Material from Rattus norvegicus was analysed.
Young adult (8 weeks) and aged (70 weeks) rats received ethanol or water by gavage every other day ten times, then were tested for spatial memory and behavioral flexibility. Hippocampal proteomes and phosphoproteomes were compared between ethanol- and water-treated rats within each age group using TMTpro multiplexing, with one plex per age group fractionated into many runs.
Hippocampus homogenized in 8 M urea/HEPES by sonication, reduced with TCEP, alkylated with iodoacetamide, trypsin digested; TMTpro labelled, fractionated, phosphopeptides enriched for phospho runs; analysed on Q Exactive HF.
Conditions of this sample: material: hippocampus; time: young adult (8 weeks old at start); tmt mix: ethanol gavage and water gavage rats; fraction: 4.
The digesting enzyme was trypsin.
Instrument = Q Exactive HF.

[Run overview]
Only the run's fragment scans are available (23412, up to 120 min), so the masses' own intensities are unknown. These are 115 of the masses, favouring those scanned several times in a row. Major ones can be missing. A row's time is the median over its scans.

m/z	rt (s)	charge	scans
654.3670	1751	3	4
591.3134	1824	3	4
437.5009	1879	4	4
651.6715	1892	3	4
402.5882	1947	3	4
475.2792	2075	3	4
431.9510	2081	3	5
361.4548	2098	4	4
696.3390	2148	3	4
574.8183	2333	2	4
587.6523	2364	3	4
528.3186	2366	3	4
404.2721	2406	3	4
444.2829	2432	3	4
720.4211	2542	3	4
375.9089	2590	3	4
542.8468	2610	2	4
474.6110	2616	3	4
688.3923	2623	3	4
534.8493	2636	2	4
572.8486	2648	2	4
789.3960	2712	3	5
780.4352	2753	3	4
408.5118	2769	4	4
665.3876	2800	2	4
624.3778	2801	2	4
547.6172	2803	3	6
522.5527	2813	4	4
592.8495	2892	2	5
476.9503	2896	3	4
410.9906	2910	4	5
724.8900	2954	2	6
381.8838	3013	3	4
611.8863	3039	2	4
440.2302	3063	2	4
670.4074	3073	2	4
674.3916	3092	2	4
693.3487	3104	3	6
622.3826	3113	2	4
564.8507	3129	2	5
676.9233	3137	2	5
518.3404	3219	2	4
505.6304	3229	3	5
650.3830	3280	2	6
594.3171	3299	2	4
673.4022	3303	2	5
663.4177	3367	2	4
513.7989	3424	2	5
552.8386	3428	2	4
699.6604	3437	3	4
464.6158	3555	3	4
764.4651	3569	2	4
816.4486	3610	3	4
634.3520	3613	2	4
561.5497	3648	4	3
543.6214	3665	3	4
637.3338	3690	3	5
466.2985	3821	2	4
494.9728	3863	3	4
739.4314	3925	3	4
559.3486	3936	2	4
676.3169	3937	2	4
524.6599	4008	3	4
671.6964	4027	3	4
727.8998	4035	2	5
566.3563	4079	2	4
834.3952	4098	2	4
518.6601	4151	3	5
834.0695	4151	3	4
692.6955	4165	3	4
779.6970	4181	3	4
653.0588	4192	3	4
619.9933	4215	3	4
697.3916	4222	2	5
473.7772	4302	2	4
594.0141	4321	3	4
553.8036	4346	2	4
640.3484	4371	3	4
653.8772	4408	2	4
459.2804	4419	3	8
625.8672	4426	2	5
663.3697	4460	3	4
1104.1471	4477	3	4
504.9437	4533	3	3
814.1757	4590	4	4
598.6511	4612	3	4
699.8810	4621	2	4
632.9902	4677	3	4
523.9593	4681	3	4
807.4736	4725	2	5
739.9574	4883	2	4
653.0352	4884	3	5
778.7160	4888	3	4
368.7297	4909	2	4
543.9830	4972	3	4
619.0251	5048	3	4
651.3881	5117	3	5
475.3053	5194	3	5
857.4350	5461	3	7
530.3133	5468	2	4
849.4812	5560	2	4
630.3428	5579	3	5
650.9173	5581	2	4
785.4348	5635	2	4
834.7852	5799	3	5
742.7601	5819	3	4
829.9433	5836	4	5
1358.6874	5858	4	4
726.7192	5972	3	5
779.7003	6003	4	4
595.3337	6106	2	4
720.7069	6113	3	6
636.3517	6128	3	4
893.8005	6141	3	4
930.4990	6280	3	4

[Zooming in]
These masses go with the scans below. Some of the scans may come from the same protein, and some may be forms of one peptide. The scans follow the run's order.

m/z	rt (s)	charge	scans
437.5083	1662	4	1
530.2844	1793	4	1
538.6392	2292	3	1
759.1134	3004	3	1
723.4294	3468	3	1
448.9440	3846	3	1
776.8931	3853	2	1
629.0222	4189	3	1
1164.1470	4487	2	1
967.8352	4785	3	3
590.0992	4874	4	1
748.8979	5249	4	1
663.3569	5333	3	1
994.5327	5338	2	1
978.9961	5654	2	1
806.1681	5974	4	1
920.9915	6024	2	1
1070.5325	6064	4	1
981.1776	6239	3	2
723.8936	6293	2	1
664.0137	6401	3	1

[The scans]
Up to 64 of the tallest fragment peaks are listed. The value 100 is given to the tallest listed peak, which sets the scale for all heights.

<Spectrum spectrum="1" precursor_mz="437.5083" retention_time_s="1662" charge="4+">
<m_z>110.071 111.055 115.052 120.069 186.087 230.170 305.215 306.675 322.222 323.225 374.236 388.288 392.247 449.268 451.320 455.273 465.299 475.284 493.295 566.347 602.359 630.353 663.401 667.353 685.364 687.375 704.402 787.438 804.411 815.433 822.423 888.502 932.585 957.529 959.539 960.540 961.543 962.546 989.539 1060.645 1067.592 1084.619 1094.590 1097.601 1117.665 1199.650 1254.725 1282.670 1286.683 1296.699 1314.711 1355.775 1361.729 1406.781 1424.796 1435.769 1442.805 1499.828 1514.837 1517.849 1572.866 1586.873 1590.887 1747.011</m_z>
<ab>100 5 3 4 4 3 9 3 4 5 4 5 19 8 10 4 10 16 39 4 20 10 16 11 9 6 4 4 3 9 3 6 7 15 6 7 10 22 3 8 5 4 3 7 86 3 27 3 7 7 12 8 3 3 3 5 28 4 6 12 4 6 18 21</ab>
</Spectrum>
Putative peptide: [+304.2071]-STHGQLRPDK[+304.2071]
Confidence: 0.99
Fragment ions: 110.071 [imm(H)], 186.087 [internal-GQ], 305.215 [cleaved tag], 306.675 [b3-H2O++], 392.247 [b1+], 451.320 [y1+], 455.273 [internal-GQLR], 465.299 [a2+], 475.284 [b2-H2O+], 493.295 [b2+], 566.347 [y2+], 602.359 [a3+], 630.353 [b3+], 663.401 [y3+], 687.375 [b4+], 787.438 [a5+], 815.433 [b5+], 932.585 [y5+], 1060.645 [y6+], 1067.592 [b7-NH3+], 1084.619 [b7+], 1117.665 [y7+], 1254.725 [y8+], 1296.699 [b9+], 1355.775 [y9+], 1747.011 [prec+]

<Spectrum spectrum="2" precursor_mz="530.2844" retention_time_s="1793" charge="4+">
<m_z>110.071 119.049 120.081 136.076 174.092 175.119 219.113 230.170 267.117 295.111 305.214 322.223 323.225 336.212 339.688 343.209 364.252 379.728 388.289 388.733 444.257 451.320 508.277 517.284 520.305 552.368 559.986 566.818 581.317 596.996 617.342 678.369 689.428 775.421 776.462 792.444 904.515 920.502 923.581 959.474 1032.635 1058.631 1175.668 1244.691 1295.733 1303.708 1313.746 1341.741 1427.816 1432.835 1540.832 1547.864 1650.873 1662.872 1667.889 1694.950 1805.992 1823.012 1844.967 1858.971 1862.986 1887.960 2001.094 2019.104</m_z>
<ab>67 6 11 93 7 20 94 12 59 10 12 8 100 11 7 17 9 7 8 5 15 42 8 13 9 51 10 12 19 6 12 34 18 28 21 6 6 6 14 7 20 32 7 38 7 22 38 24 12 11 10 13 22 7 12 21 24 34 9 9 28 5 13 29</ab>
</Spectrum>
Putative peptide: [+304.2071]-YMQSATVEQSHTK[+304.2071]
Confidence: 0.99
Fragment ions: 110.071 [imm(H)], 136.076 [imm(Y)], 305.214 [cleaved tag], 336.212 [y3-H2O++], 379.728 [y4-H2O++], 388.733 [y4++], 451.320 [y1+], 508.277 [y6-H2O++], 517.284 [y6++], 552.368 [y2+], 566.818 [y7++], 617.342 [y8++], 689.428 [y3+], 776.462 [y4+], 904.515 [y5+]

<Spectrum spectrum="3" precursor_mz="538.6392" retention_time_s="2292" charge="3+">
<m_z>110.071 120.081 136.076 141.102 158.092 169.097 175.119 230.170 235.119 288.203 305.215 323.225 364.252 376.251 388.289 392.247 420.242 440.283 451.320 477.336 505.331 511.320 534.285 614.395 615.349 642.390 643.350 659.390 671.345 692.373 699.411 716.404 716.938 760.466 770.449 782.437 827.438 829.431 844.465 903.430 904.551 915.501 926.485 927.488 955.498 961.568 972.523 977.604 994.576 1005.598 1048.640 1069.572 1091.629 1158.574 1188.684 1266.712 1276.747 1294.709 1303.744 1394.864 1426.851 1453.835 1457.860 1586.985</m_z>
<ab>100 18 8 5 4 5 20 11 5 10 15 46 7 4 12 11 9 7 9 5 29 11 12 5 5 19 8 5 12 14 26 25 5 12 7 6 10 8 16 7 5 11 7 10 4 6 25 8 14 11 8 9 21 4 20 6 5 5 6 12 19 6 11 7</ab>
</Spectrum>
Putative peptide: [+304.2071]-SLHGAQGGGLASVR
Confidence: 0.99
Fragment ions: 110.071 [imm(H)], 158.092 [y1-NH3+], 175.119 [y1+], 305.215 [cleaved tag], 364.252 [a1+], 392.247 [b1+], 477.336 [a2+], 505.331 [b2+], 614.395 [a3+], 642.390 [b3+], 659.390 [y7+], 699.411 [b4+], 716.404 [y8+], 770.449 [b5+], 827.438 [y9-NH3+], 844.465 [y9+], 915.501 [y10+], 955.498 [y11-NH3+], 972.523 [y11+], 1069.572 [b9+]

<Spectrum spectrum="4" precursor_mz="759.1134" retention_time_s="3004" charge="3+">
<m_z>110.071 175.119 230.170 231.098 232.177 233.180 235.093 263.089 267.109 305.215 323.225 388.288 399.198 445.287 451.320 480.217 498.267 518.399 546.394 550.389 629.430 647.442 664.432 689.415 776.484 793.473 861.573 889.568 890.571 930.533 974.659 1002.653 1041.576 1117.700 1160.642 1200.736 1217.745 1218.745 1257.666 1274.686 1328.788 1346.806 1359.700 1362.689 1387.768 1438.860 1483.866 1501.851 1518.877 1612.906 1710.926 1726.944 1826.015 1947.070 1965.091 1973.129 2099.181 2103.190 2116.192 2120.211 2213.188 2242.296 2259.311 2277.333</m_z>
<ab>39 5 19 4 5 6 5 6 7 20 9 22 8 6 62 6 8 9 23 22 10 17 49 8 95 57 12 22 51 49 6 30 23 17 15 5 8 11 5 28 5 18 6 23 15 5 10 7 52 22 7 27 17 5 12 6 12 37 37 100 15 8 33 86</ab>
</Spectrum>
Putative peptide: unknown

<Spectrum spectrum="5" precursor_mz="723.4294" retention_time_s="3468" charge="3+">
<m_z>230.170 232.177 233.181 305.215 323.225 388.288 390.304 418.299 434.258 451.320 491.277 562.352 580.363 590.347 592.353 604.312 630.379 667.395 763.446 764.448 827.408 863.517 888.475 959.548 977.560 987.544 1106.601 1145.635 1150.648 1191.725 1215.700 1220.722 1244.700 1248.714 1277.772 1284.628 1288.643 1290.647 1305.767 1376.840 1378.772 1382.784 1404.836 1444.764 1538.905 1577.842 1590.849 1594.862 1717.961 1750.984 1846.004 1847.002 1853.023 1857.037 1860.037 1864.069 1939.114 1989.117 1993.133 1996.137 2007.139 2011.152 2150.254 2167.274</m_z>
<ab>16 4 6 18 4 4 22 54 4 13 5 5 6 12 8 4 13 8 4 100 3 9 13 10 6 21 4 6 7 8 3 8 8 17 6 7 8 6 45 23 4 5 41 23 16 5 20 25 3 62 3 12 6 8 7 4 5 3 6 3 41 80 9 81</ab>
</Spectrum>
Putative peptide: [+304.2071]-IPDK[+304.2071]ENVPSEK[+304.2071]
Confidence: 0.99
Fragment ions: 305.215 [cleaved tag], 390.304 [a1+], 418.299 [b1+], 451.320 [y1+], 562.352 [y2-H2O+], 580.363 [y2+], 630.379 [b3+], 667.395 [y3+], 764.448 [y4+], 863.517 [y5+], 888.475 [internal-PDK[+304.2071]EN], 959.548 [y6-H2O+], 977.560 [y6+], 987.544 [internal-PDK[+304.2071]ENV], 1106.601 [y7+], 1191.725 [b5+], 1277.772 [a6+], 1305.767 [b6+], 1376.840 [a7+], 1404.836 [b7+], 1538.905 [y8+], 1717.961 [b10+], 1750.984 [y10+]

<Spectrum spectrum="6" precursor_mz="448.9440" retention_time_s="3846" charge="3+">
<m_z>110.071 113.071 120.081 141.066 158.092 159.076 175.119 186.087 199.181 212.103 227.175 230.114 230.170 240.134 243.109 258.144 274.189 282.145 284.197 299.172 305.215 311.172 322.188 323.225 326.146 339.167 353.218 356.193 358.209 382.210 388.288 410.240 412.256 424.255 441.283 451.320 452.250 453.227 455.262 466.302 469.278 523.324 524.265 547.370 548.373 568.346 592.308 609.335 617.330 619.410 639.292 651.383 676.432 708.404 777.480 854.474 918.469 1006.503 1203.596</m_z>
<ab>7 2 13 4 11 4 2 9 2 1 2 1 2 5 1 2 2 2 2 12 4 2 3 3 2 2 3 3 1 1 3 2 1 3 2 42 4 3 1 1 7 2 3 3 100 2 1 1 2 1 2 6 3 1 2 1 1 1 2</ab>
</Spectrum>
Putative peptide: NALLGVTGAPK[+304.2071]
Confidence: 0.99
Fragment ions: 141.066 [internal-TG-H2O], 158.092 [a2+], 159.076 [internal-TG], 186.087 [b2+], 199.181 [internal-LL-CO], 212.103 [internal-TGA-H2O], 227.175 [internal-LL], 230.114 [internal-TGA], 240.134 [internal-GVT-H2O], 258.144 [internal-GVT], 282.145 [b3-NH3+], 284.197 [internal-LLG], 299.172 [b3+], 305.215 [cleaved tag], 412.256 [b4+], 441.283 [a5+], 451.320 [y1+], 452.250 [b5-NH3+], 469.278 [b5+], 548.373 [y2+], 568.346 [b6+], 619.410 [y3+], 651.383 [b7-H2O+], 676.432 [y4+], 708.404 [b8-H2O+], 777.480 [y5+]

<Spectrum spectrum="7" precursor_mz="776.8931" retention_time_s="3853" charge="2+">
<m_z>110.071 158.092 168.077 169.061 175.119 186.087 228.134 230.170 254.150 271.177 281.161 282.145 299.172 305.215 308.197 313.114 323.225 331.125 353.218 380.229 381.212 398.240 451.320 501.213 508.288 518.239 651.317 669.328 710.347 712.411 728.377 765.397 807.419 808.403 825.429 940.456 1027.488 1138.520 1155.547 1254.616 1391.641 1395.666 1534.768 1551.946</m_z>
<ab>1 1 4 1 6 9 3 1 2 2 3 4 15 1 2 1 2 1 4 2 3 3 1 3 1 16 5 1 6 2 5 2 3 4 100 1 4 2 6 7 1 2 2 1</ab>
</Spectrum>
Putative peptide: no confident match

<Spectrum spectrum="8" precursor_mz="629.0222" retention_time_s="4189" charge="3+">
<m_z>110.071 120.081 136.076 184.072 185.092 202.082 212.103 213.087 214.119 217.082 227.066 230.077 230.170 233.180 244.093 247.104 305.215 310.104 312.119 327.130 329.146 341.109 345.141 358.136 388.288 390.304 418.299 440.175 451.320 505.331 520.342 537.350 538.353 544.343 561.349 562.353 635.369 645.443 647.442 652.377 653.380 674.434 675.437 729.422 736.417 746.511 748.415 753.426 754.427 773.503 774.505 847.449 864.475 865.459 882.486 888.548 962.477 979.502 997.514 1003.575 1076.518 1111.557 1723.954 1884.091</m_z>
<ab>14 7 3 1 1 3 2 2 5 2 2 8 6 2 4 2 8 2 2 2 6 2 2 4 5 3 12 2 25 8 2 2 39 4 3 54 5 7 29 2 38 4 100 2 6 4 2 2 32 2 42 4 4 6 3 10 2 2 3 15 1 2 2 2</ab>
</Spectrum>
Putative peptide: [+304.2071]-LSGIVNDQTN[+0.9840]SK[+304.2071]
Confidence: 0.99
Fragment ions: 202.082 [internal-ND-CO], 214.119 [internal-VN], 217.082 [internal-TN[+0.9840]], 230.077 [internal-ND], 244.093 [internal-DQ], 305.215 [cleaved tag], 327.130 [internal-DQT-H2O], 329.146 [internal-VND], 345.141 [internal-DQT], 358.136 [internal-NDQ], 390.304 [a1+], 418.299 [b1+], 451.320 [y1+], 505.331 [b2+], 520.342 [y2-H2O+], 538.353 [y2+], 544.343 [b3-H2O+], 562.353 [b3+], 635.369 [y3-H2O+], 647.442 [a4+], 653.380 [y3+], 675.437 [b4+], 736.417 [y4-H2O+], 746.511 [a5+], 754.427 [y4+], 774.505 [b5+], 864.475 [y5-H2O+], 865.459 [y5-NH3+], 882.486 [y5+], 888.548 [b6+], 979.502 [y6-H2O+], 997.514 [y6+], 1003.575 [b7+], 1111.557 [y7+]

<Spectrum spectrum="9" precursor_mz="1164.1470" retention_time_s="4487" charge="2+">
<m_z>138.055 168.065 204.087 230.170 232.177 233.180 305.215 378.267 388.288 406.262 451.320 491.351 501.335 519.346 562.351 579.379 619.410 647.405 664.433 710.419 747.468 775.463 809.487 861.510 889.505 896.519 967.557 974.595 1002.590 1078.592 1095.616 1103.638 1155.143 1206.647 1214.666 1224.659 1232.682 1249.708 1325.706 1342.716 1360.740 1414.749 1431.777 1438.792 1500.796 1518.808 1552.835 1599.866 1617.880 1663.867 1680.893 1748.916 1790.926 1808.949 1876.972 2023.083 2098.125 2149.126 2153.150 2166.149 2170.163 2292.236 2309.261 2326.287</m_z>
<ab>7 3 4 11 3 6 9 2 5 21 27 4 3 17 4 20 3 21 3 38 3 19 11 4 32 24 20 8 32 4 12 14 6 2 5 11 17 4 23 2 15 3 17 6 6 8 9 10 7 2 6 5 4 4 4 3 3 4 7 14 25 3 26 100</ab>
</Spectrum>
Putative peptide: [+304.2071]-TIQQNITEQASVMQK[+304.2071]
Confidence: 0.99
Fragment ions: 305.215 [cleaved tag], 378.267 [a1+], 406.262 [b1+], 451.320 [y1+], 491.351 [a2+], 501.335 [b2-H2O+], 519.346 [b2+], 562.351 [y2-NH3+], 579.379 [y2+], 619.410 [a3+], 647.405 [b3+], 710.419 [y3+], 747.468 [a4+], 775.463 [b4+], 809.487 [y4+], 861.510 [a5+], 889.505 [b5+], 896.519 [y5+], 967.557 [y6+], 974.595 [a6+], 1002.590 [b6+], 1078.592 [y7-NH3+], 1095.616 [y7+], 1103.638 [b7+], 1155.143 [prec-H2O++], 1206.647 [y8-H2O+], 1214.666 [b8-H2O+], 1224.659 [y8+], 1232.682 [b8+], 1325.706 [y9+], 1360.740 [b9+], 1414.749 [b10-NH3+], 1431.777 [b10+], 1438.792 [y10+], 1500.796 [b11-H2O+], 1518.808 [b11+], 1552.835 [y11+], 1599.866 [b12-H2O+], 1617.880 [b12+], 1663.867 [y12-NH3+], 1680.893 [y12+], 1748.916 [b13+], 1790.926 [y13-H2O+], 1808.949 [y13+], 1876.972 [b14+]

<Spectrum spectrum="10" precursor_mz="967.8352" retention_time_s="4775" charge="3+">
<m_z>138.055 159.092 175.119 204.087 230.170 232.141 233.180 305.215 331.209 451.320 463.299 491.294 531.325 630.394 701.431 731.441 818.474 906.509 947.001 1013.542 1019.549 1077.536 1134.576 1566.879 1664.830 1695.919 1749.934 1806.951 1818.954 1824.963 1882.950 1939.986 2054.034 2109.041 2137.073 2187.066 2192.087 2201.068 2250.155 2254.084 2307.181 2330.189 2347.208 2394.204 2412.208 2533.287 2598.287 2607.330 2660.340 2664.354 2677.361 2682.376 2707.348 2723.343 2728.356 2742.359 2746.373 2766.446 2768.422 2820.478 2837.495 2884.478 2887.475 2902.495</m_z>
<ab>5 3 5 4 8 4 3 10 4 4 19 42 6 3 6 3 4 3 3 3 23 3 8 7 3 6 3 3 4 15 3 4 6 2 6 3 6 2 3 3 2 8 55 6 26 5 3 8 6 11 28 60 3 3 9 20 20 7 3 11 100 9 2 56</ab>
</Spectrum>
Putative peptide: [+304.2071]-WPLM[+15.9949]NDEEK[+304.2071]DNSSTVSIVGR
Confidence: 0.99
Fragment ions: 159.092 [imm(W)], 175.119 [y1+], 232.141 [y2+], 305.215 [cleaved tag], 331.209 [y3+], 463.299 [a1+], 491.294 [b1+], 531.325 [y5+], 630.394 [y6+], 701.431 [b3+], 731.441 [y7+], 818.474 [y8+], 1013.542 [b6-CH4SO+], 1019.549 [y10+], 1077.536 [b6+], 1134.576 [y11+], 1566.879 [y12+], 1695.919 [y13+], 1806.951 [y14-H2O+], 1818.954 [b10-CH4SO+], 1824.963 [y14+], 1882.950 [b10+], 1939.986 [y15+], 2054.034 [y16+], 2137.073 [y17-CH4SO+], 2201.068 [y17+], 2250.155 [y18-CH4SO+], 2254.084 [b14-H2O+], 2307.181 [b15-CH4SO+], 2347.208 [y19-CH4SO+], 2394.204 [b16-CH4SO+]

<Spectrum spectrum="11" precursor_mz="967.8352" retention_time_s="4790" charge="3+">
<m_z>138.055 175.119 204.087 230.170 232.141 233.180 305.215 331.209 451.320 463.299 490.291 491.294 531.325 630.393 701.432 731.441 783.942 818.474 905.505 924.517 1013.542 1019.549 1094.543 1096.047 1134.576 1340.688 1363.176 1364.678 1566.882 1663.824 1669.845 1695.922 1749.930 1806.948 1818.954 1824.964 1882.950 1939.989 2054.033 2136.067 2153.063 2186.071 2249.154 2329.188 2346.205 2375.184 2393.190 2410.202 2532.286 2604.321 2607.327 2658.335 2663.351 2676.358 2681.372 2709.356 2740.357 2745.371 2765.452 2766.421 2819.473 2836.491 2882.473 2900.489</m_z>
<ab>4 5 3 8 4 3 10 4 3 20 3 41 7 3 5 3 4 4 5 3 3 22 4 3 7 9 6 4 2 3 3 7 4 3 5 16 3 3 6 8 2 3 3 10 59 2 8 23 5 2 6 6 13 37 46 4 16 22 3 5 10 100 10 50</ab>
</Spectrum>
Same precursor as scan 10 and at about the same time. Recurring here: scan 10's y8+, y10+, y11+, y12+, y13+, y14+, y15+ and y16+.
Putative peptide: [+304.2071]-WPLM[+15.9949]NDEEK[+304.2071]DNSSTVSIVGR
Confidence: 0.99
Fragment ions: 175.119 [y1+], 232.141 [y2+], 305.215 [cleaved tag], 331.209 [y3+], 463.299 [a1+], 491.294 [b1+], 531.325 [y5+], 630.393 [y6+], 701.432 [b3+], 731.441 [y7+], 783.942 [y12++], 818.474 [y8+], 905.505 [y9+], 1013.542 [b6-CH4SO+], 1019.549 [y10+], 1134.576 [y11+], 1566.882 [y12+], 1695.922 [y13+], 1806.948 [y14-H2O+], 1818.954 [b10-CH4SO+], 1824.964 [y14+], 1882.950 [b10+], 1939.989 [y15+], 2054.033 [y16+], 2153.063 [b13-H2O+], 2393.190 [y19-H2O+], 2709.356 [b19-H2O+]

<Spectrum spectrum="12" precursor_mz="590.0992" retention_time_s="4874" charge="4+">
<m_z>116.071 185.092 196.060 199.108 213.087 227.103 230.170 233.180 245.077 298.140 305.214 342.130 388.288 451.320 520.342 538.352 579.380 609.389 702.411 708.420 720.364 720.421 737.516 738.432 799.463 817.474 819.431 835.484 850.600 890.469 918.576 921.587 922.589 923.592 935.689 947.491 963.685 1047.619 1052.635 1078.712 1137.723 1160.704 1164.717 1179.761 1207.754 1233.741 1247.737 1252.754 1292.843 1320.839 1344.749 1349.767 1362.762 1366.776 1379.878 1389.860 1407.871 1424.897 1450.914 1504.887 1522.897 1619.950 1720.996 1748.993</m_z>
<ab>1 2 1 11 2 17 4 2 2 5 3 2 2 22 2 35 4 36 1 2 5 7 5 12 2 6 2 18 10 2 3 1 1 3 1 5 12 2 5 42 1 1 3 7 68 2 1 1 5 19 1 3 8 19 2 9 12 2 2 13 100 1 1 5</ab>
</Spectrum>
Putative peptide: [+304.2071]-K[+304.2071]LLDELSDPEASK[+304.2071]
Confidence: 0.99
Fragment ions: 185.092 [internal-DP-CO], 199.108 [internal-PE-CO], 213.087 [internal-DP], 227.103 [internal-PE], 245.077 [internal-DE], 298.140 [internal-PEA], 305.214 [cleaved tag], 342.130 [internal-DPE], 451.320 [y1+], 520.342 [y2-H2O+], 538.352 [y2+], 609.389 [y3+], 720.421 [y4-H2O+], 737.516 [b1+], 738.432 [y4+], 817.474 [y5-H2O+], 835.484 [y5+], 850.600 [b2+], 935.689 [a3+], 963.685 [b3+], 1078.712 [b4+], 1179.761 [a5+], 1207.754 [b5+], 1292.843 [a6+], 1320.839 [b6+], 1379.878 [a7+], 1389.860 [b7-H2O+], 1407.871 [b7+], 1504.887 [b8-H2O+], 1522.897 [b8+], 1619.950 [b9+], 1720.996 [a10+], 1748.993 [b10+]

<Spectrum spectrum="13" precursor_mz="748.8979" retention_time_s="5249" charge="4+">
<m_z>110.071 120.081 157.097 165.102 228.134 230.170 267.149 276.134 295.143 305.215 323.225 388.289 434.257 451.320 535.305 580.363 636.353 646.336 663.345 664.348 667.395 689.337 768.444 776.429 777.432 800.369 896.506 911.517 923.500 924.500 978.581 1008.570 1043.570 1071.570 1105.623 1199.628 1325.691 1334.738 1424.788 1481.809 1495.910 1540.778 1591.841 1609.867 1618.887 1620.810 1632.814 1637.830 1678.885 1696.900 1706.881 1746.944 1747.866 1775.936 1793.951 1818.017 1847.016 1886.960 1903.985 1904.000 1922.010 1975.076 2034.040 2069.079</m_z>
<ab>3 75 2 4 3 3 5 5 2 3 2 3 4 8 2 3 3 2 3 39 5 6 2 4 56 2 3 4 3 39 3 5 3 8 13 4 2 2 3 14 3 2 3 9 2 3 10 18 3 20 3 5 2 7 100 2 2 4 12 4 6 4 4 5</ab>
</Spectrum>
Putative peptide: [+304.2071]-ETEIFFQPSQGYRPPPFSEK[+304.2071]
Confidence: 0.99
Fragment ions: 120.081 [imm(F)], 267.149 [internal-FF-CO], 276.134 [internal-FQ], 295.143 [internal-FF], 305.215 [cleaved tag], 434.257 [b1+], 451.320 [y1+], 535.305 [b2+], 580.363 [y2+], 636.353 [a3+], 646.336 [b3-H2O+], 664.348 [b3+], 667.395 [y3+], 689.337 [internal-PSQGYR], 777.432 [b4+], 896.506 [a5+], 911.517 [y5+], 924.500 [b5+], 1008.570 [y6+], 1043.570 [a6+], 1071.570 [b6+], 1105.623 [y7+], 1199.628 [b7+], 1424.788 [y9+], 1481.809 [y10+], 1609.867 [y11+], 1678.885 [y12-H2O+], 1696.900 [y12+], 1775.936 [y13-H2O+], 1793.951 [y13+], 1904.000 [y14-H2O+], 1922.010 [y14+], 2069.079 [y15+]

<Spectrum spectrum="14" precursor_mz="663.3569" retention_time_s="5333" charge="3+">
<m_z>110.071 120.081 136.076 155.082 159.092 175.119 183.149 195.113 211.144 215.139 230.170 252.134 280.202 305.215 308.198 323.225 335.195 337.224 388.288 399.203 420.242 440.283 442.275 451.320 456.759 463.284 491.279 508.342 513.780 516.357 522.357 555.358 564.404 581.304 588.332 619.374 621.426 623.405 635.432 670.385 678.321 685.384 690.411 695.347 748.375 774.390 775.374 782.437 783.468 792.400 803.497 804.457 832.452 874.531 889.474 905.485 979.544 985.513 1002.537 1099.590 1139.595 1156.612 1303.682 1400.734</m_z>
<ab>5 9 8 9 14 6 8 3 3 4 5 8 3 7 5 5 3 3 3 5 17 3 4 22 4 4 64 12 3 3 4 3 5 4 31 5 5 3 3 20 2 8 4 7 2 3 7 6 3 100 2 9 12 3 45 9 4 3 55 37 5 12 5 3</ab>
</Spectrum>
Putative peptide: [+304.2071]-DAPPFGPPIPNGTTFR
Confidence: 0.99
Fragment ions: 120.081 [imm(F)], 155.082 [internal-GP], 175.119 [y1+], 183.149 [internal-PI-CO], 195.113 [internal-PP], 211.144 [internal-PI], 252.134 [internal-GPP], 305.215 [cleaved tag], 308.198 [internal-PPI], 399.203 [internal-PPFG], 420.242 [b1+], 463.284 [a2+], 491.279 [b2+], 581.304 [y5+], 588.332 [b3+], 678.321 [y6-NH3+], 685.384 [b4+], 695.347 [y6+], 774.390 [y7-H2O+], 775.374 [y7-NH3+], 792.400 [y7+], 804.457 [a5+], 832.452 [b5+], 889.474 [b6+], 905.485 [y8+], 985.513 [y9-NH3+], 1002.537 [y9+], 1099.590 [y10+], 1139.595 [y11-NH3+], 1156.612 [y11+], 1303.682 [y12+], 1400.734 [y13+]

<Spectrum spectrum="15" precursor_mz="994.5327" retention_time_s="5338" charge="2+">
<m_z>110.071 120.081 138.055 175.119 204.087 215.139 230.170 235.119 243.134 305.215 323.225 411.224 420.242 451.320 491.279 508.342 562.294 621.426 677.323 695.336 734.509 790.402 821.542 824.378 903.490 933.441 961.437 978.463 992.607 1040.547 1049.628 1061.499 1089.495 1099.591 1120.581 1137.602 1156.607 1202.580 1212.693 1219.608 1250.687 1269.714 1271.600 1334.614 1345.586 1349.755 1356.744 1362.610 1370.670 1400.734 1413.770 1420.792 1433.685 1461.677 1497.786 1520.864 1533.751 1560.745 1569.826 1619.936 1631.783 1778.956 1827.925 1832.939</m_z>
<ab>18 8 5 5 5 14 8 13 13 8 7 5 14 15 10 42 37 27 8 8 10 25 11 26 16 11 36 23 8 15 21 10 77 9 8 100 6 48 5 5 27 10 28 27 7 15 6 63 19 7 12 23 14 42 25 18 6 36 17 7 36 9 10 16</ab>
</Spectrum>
Same neutral mass as scan 14, in a different charge state and at about the same time. Shared peaks include scan 14's b1+, b2+, y1+, y10+, y11+ and y13+.
Putative peptide: [+304.2071]-DAPPFGPPIPNGTTFR
Confidence: 0.90
Fragment ions: 120.081 [imm(F)], 175.119 [y1+], 305.215 [cleaved tag], 420.242 [b1+], 491.279 [b2+], 1099.591 [y10+], 1156.607 [y11+], 1400.734 [y13+], 1497.786 [y14+]

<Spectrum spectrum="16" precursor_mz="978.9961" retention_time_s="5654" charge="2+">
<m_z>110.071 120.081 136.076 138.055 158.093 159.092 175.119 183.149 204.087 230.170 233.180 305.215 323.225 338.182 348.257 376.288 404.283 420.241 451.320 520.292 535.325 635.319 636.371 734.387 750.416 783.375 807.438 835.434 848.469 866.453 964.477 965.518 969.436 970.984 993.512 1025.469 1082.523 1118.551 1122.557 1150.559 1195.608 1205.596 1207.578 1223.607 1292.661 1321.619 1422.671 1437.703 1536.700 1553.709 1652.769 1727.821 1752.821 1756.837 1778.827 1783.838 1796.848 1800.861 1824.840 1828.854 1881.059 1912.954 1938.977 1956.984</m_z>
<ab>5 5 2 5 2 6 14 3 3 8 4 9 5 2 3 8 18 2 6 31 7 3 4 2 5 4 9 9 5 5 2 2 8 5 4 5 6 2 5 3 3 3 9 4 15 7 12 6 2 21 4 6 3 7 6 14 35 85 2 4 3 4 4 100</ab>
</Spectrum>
Putative peptide: [+304.2071]-VMTNGWETVDMTLR
Confidence: 0.99
Fragment ions: 158.093 [y1-NH3+], 159.092 [imm(W)], 175.119 [y1+], 305.215 [cleaved tag], 376.288 [a1+], 404.283 [b1+], 520.292 [y4+], 535.325 [b2+], 635.319 [y5+], 636.371 [b3+], 734.387 [y6+], 750.416 [b4+], 807.438 [b5+], 835.434 [y7+], 964.477 [y8+], 965.518 [a6+], 993.512 [b6+], 1122.557 [b7+], 1150.559 [y9+], 1195.608 [a8+], 1205.596 [b8-H2O+], 1207.578 [y10+], 1223.607 [b8+], 1321.619 [y11+], 1422.671 [y12+], 1437.703 [b10+], 1553.709 [y13+], 1652.769 [b12-NH3+], 1956.984 [prec+]

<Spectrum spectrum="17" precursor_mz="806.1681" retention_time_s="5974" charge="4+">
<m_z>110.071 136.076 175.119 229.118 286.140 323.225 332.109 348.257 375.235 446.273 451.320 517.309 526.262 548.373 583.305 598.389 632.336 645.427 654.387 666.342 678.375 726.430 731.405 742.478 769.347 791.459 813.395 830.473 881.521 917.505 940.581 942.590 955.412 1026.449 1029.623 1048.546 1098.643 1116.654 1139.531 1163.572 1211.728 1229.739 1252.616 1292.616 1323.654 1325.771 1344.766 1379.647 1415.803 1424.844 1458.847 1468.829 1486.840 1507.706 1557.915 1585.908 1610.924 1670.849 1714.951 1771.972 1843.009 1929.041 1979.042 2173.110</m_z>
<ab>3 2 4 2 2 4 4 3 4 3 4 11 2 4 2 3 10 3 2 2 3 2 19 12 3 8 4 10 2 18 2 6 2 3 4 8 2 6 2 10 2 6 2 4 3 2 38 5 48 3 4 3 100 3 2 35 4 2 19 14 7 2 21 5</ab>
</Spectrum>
Putative peptide: [+304.2071]-DYTEIDSIPPLPLHALLAADQDTSYR as its M+3 isotope
Confidence: 0.90
Fragment ions: 110.071 [imm(H)], 136.076 [imm(Y)], 175.119 [y1+], 526.262 [y4+], 583.305 [b2+], 666.342 [b3-H2O+], 769.347 [y6+], 813.395 [b4+], 955.412 [y8+], 1026.449 [y9+], 1139.531 [y10+], 1252.616 [y11+], 1323.654 [y12+], 1670.849 [y15+]

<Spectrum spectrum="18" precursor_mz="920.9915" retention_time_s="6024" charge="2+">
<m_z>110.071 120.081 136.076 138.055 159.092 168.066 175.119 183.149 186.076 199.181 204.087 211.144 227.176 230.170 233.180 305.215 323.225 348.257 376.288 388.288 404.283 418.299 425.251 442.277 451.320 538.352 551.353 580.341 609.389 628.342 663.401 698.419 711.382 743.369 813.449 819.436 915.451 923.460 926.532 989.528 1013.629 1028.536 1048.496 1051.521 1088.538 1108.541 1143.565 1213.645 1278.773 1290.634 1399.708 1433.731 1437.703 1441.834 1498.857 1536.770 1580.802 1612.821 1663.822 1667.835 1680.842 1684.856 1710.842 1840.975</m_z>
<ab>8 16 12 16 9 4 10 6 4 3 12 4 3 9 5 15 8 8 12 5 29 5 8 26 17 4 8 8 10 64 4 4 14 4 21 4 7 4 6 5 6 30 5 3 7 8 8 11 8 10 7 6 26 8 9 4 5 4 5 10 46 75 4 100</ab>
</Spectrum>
Putative peptide: [+304.2071]-VFFDITADGEPLGR
Confidence: 0.99
Fragment ions: 120.081 [imm(F)], 175.119 [y1+], 305.215 [cleaved tag], 376.288 [a1+], 404.283 [b1+], 425.251 [y4-NH3+], 442.277 [y4+], 551.353 [b2+], 628.342 [y6+], 698.419 [b3+], 743.369 [y7+], 813.449 [b4+], 915.451 [y9+], 926.532 [b5+], 1028.536 [y10+], 1143.565 [y11+], 1213.645 [b8+], 1290.634 [y12+], 1399.708 [b10+], 1437.703 [y13+], 1840.975 [prec+]

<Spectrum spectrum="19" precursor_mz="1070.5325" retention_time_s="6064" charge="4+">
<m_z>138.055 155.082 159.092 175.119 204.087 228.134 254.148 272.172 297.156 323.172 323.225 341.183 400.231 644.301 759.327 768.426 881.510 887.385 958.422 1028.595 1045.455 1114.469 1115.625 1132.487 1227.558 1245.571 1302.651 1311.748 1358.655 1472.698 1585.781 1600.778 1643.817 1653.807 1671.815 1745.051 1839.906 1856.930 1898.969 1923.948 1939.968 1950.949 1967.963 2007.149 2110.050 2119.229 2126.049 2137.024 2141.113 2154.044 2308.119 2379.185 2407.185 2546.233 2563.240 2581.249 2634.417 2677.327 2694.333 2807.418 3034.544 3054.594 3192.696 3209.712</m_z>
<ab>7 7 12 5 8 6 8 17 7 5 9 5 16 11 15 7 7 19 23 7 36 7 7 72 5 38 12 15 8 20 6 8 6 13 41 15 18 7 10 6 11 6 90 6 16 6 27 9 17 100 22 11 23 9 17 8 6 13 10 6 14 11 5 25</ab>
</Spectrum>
Putative peptide: [+304.2071]-TESIEEHATPNSAPAQWPGVSSLINLLSSAQDEDQPR
Confidence: 0.99
Fragment ions: 155.082 [internal-PG], 159.092 [imm(W)], 175.119 [y1+], 228.134 [internal-IN], 254.148 [internal-PGV], 272.172 [y2+], 297.156 [internal-PAQ], 341.183 [internal-PGVS], 400.231 [y3+], 644.301 [y5+], 759.327 [y6+], 887.385 [y7+], 958.422 [y8+], 1045.455 [y9+], 1114.469 [y10-H2O+], 1132.487 [y10+], 1227.558 [y11-H2O+], 1245.571 [y11+], 1302.651 [b9+], 1358.655 [y12+], 1472.698 [y13+], 1585.781 [y14+], 1600.778 [b12+], 1643.817 [y31++], 1653.807 [b13-H2O+], 1671.815 [b13+], 1839.906 [b15+], 1939.968 [a16+], 1950.949 [b16-NH3+], 1967.963 [b16+], 2126.049 [a17+], 2137.024 [b17-NH3+], 2154.044 [b17+], 2308.119 [b19+], 2379.185 [a20+], 2407.185 [b20+], 2563.240 [b22-H2O+], 2581.249 [b22+], 2677.327 [b23-NH3+], 2694.333 [b23+], 2807.418 [b24+], 3034.544 [b26+]

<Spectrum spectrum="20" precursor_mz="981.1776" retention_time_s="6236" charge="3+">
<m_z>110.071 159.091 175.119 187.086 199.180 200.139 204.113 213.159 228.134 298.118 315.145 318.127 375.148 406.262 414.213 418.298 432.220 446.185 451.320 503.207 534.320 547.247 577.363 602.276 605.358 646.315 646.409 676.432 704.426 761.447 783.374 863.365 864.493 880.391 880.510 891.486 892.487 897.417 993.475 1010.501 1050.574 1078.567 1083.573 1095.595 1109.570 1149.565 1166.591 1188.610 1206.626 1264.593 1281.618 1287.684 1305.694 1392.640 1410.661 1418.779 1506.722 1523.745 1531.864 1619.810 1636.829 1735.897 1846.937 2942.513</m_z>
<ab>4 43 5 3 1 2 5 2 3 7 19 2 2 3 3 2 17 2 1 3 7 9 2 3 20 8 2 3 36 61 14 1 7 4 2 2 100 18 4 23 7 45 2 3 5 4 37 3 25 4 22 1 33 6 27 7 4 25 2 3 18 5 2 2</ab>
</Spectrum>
Putative peptide: [+304.2071]-TQAVGMWQVLLEDGVLNHVDQER
Confidence: 0.99
Fragment ions: 110.071 [imm(H)], 159.091 [imm(W)], 175.119 [y1+], 200.139 [internal-QV-CO], 213.159 [internal-VL], 228.134 [internal-QV], 315.145 [y5-NH3++], 318.127 [internal-MW], 375.148 [internal-GMW], 406.262 [b1+], 414.213 [y3-H2O+], 432.220 [y3+], 446.185 [internal-MWQ], 503.207 [internal-GMWQ], 534.320 [b2+], 547.247 [y4+], 577.363 [a3+], 605.358 [b3+], 646.315 [y5+], 676.432 [a4+], 704.426 [b4+], 761.447 [b5+], 783.374 [y6+], 864.493 [a6+], 880.391 [y7-NH3+], 892.487 [b6+], 897.417 [y7+], 993.475 [y8-NH3+], 1010.501 [y8+], 1050.574 [a7+], 1078.567 [b7+], 1109.570 [y9+], 1149.565 [y10-NH3+], 1166.591 [y10+], 1188.610 [b8-H2O+], 1206.626 [b8+], 1264.593 [y11-NH3+], 1281.618 [y11+], 1287.684 [b9-H2O+], 1305.694 [b9+], 1392.640 [y12-H2O+], 1410.661 [y12+], 1418.779 [b10+], 1506.722 [y13-NH3+], 1523.745 [y13+], 1531.864 [b11+], 1619.810 [y14-NH3+], 1636.829 [y14+], 1735.897 [y15+], 1846.937 [y16-NH3+]

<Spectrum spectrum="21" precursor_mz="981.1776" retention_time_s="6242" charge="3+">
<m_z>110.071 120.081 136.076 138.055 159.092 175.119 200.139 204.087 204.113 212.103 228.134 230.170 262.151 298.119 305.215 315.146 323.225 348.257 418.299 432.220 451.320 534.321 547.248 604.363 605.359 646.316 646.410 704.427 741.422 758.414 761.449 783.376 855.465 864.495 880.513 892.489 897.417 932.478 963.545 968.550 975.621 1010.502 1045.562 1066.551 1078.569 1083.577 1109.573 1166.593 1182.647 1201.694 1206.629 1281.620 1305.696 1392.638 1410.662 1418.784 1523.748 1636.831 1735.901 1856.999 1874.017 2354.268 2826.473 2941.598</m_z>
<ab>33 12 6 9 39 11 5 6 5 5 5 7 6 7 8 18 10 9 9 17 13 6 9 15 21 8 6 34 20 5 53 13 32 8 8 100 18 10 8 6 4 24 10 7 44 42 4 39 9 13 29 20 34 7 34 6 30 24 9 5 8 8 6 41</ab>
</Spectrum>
Same precursor as scan 20 and at about the same time. Recurring here: scan 20's y8+, y9+, y10+, y11+, y12+, y13+, y14+ and y15+.
Putative peptide: [+304.2071]-TQAVGMWQVLLEDGVLNHVDQER
Confidence: 0.99
Fragment ions: 110.071 [imm(H)], 159.092 [imm(W)], 175.119 [y1+], 200.139 [internal-QV-CO], 228.134 [internal-QV], 305.215 [cleaved tag], 315.146 [y5-NH3++], 432.220 [y3+], 534.321 [b2+], 547.248 [y4+], 605.359 [b3+], 646.316 [y5+], 704.427 [b4+], 761.449 [b5+], 783.376 [y6+], 864.495 [a6+], 892.489 [b6+], 897.417 [y7+], 932.478 [y16++], 1010.502 [y8+], 1078.569 [b7+], 1109.573 [y9+], 1166.593 [y10+], 1206.629 [b8+], 1281.620 [y11+], 1305.696 [b9+], 1410.662 [y12+], 1418.784 [b10+], 1523.748 [y13+], 1636.831 [y14+], 1735.901 [y15+]

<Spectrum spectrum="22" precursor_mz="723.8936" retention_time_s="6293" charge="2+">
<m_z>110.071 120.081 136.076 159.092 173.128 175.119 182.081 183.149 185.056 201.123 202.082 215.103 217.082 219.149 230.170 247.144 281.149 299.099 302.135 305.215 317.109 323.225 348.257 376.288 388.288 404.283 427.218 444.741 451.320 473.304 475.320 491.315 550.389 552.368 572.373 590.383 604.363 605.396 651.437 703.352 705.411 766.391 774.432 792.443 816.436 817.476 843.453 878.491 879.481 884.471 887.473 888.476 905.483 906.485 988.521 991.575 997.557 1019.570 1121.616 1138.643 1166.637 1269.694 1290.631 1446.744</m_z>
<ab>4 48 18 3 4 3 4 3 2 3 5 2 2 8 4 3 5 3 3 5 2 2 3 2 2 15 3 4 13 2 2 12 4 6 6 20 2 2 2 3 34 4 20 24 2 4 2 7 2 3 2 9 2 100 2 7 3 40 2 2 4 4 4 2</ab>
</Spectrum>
Putative peptide: [+304.2071]-VSVDSNLFVY
Confidence: 0.99
Fragment ions: 120.081 [imm(F)], 136.076 [imm(Y)], 182.081 [y1+], 202.082 [internal-SN], 215.103 [internal-VD], 219.149 [internal-FV-CO], 247.144 [internal-FV], 281.149 [y2+], 299.099 [internal-DSN-H2O], 302.135 [internal-SVD], 305.215 [cleaved tag], 317.109 [internal-DSN], 376.288 [a1+], 404.283 [b1+], 473.304 [b2-H2O+], 491.315 [b2+], 572.373 [b3-H2O+], 590.383 [b3+], 705.411 [b4+], 774.432 [b5-H2O+], 792.443 [b5+], 878.491 [a6+], 888.476 [b6-H2O+], 906.485 [b6+], 991.575 [a7+], 1019.570 [b7+], 1138.643 [a8+], 1166.637 [b8+]

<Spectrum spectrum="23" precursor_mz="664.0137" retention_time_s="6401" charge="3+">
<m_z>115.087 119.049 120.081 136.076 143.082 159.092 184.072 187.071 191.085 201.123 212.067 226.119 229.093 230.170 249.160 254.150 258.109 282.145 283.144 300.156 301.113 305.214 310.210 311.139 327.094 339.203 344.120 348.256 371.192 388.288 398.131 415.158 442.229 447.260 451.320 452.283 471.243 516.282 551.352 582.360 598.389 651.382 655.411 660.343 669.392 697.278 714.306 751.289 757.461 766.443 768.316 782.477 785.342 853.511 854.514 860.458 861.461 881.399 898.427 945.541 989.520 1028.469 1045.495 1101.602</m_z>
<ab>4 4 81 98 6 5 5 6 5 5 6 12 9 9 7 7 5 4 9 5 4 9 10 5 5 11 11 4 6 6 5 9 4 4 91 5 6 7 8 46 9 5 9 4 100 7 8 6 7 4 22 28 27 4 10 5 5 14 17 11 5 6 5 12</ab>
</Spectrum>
Putative peptide: NNDALDAALFYLSMK[+304.2071]
Confidence: 0.99
Fragment ions: 115.087 [internal-AA-CO], 120.081 [imm(F)], 136.076 [imm(Y)], 143.082 [internal-AA], 187.071 [internal-DA], 201.123 [internal-LS], 212.067 [b2-NH3+], 229.093 [b2+], 258.109 [internal-DAA], 283.144 [internal-FY-CO], 300.156 [internal-DAL], 301.113 [internal-NDA], 305.214 [cleaved tag], 311.139 [internal-FY], 327.094 [b3-NH3+], 344.120 [b3+], 371.192 [internal-ALDA], 398.131 [b4-NH3+], 415.158 [b4+], 451.320 [y1+], 582.360 [y2+], 651.382 [y3-H2O+], 669.392 [y3+], 697.278 [b7-NH3+], 714.306 [b7+], 768.316 [b8-NH3+], 782.477 [y4+], 785.342 [b8+], 881.399 [b9-NH3+], 898.427 [b9+], 945.541 [y5+], 1028.469 [b10-NH3+], 1045.495 [b10+]

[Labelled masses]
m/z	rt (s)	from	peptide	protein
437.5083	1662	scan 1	[+304.2071]-STHGQLRPDK[+304.2071]	Vcpip1
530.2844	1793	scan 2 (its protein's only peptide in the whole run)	[+304.2071]-YMQSATVEQSHTK[+304.2071]	Sema4d (rests on one peptide)
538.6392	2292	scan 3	[+304.2071]-SLHGAQGGGLASVR	Dmxl2
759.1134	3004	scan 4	unassigned	-
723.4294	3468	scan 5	[+304.2071]-IPDK[+304.2071]ENVPSEK[+304.2071]	Rapgef4
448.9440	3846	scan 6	NALLGVTGAPK[+304.2071]	Vcpip1
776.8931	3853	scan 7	unassigned	-
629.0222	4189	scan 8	[+304.2071]-LSGIVNDQTN[+0.9840]SK[+304.2071]	Dmxl2
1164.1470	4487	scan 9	[+304.2071]-TIQQNITEQASVMQK[+304.2071]	Vcpip1
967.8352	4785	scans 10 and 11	[+304.2071]-WPLM[+15.9949]NDEEK[+304.2071]DNSSTVSIVGR	Dmxl2
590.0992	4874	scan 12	[+304.2071]-K[+304.2071]LLDELSDPEASK[+304.2071]	Dmxl2
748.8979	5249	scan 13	[+304.2071]-ETEIFFQPSQGYRPPPFSEK[+304.2071]	Dmxl2
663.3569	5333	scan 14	[+304.2071]-DAPPFGPPIPNGTTFR	Sipa1l3
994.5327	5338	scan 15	[+304.2071]-DAPPFGPPIPNGTTFR	Sipa1l3
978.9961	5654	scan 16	[+304.2071]-VMTNGWETVDMTLR	Sipa1l3
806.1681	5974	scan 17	[+304.2071]-DYTEIDSIPPLPLHALLAADQDTSYR as its M+3 isotope	Dmxl2
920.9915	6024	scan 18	[+304.2071]-VFFDITADGEPLGR	Ppia
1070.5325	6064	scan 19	[+304.2071]-TESIEEHATPNSAPAQWPGVSSLINLLSSAQDEDQPR	Dmxl2
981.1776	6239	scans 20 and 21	[+304.2071]-TQAVGMWQVLLEDGVLNHVDQER	Rapgef4
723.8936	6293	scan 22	[+304.2071]-VSVDSNLFVY	Dmxl2
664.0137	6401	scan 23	NNDALDAALFYLSMK[+304.2071]	Dmxl2

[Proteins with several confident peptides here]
- Scans 1, 6 and 9: 3 peptides of Deubiquitinating protein VCPIP1 (Vcpip1, Q8CF97). These scans cover residues 100-110, 496-505 and 714-728 of its 1221 residues.
- Scans 3, 8, 10, 11, 12, 13, 17, 19, 22 and 23: 9 peptides of Dmx-like 2 (Dmxl2, F1M3W5). These scans cover residues 801-813, 874-893, 1053-1072, 1141-1150, 1199-1210, 1420-1445, 1661-1675, 2160-2173 and 2301-2337 of its 3056 residues.
- Scans 5, 20 and 21: 2 peptides of Rap guanine nucleotide exchange factor 4 (Rapgef4, A0A8I6A857). These scans cover residues 174-184 and 238-260 of its 993 residues.
- Scans 14, 15 and 16: 2 peptides of Signal-induced proliferation-associated 1 like 3 (Sipa1l3, F1LYG2). These scans cover residues 766-781 and 951-964 of its 1776 residues.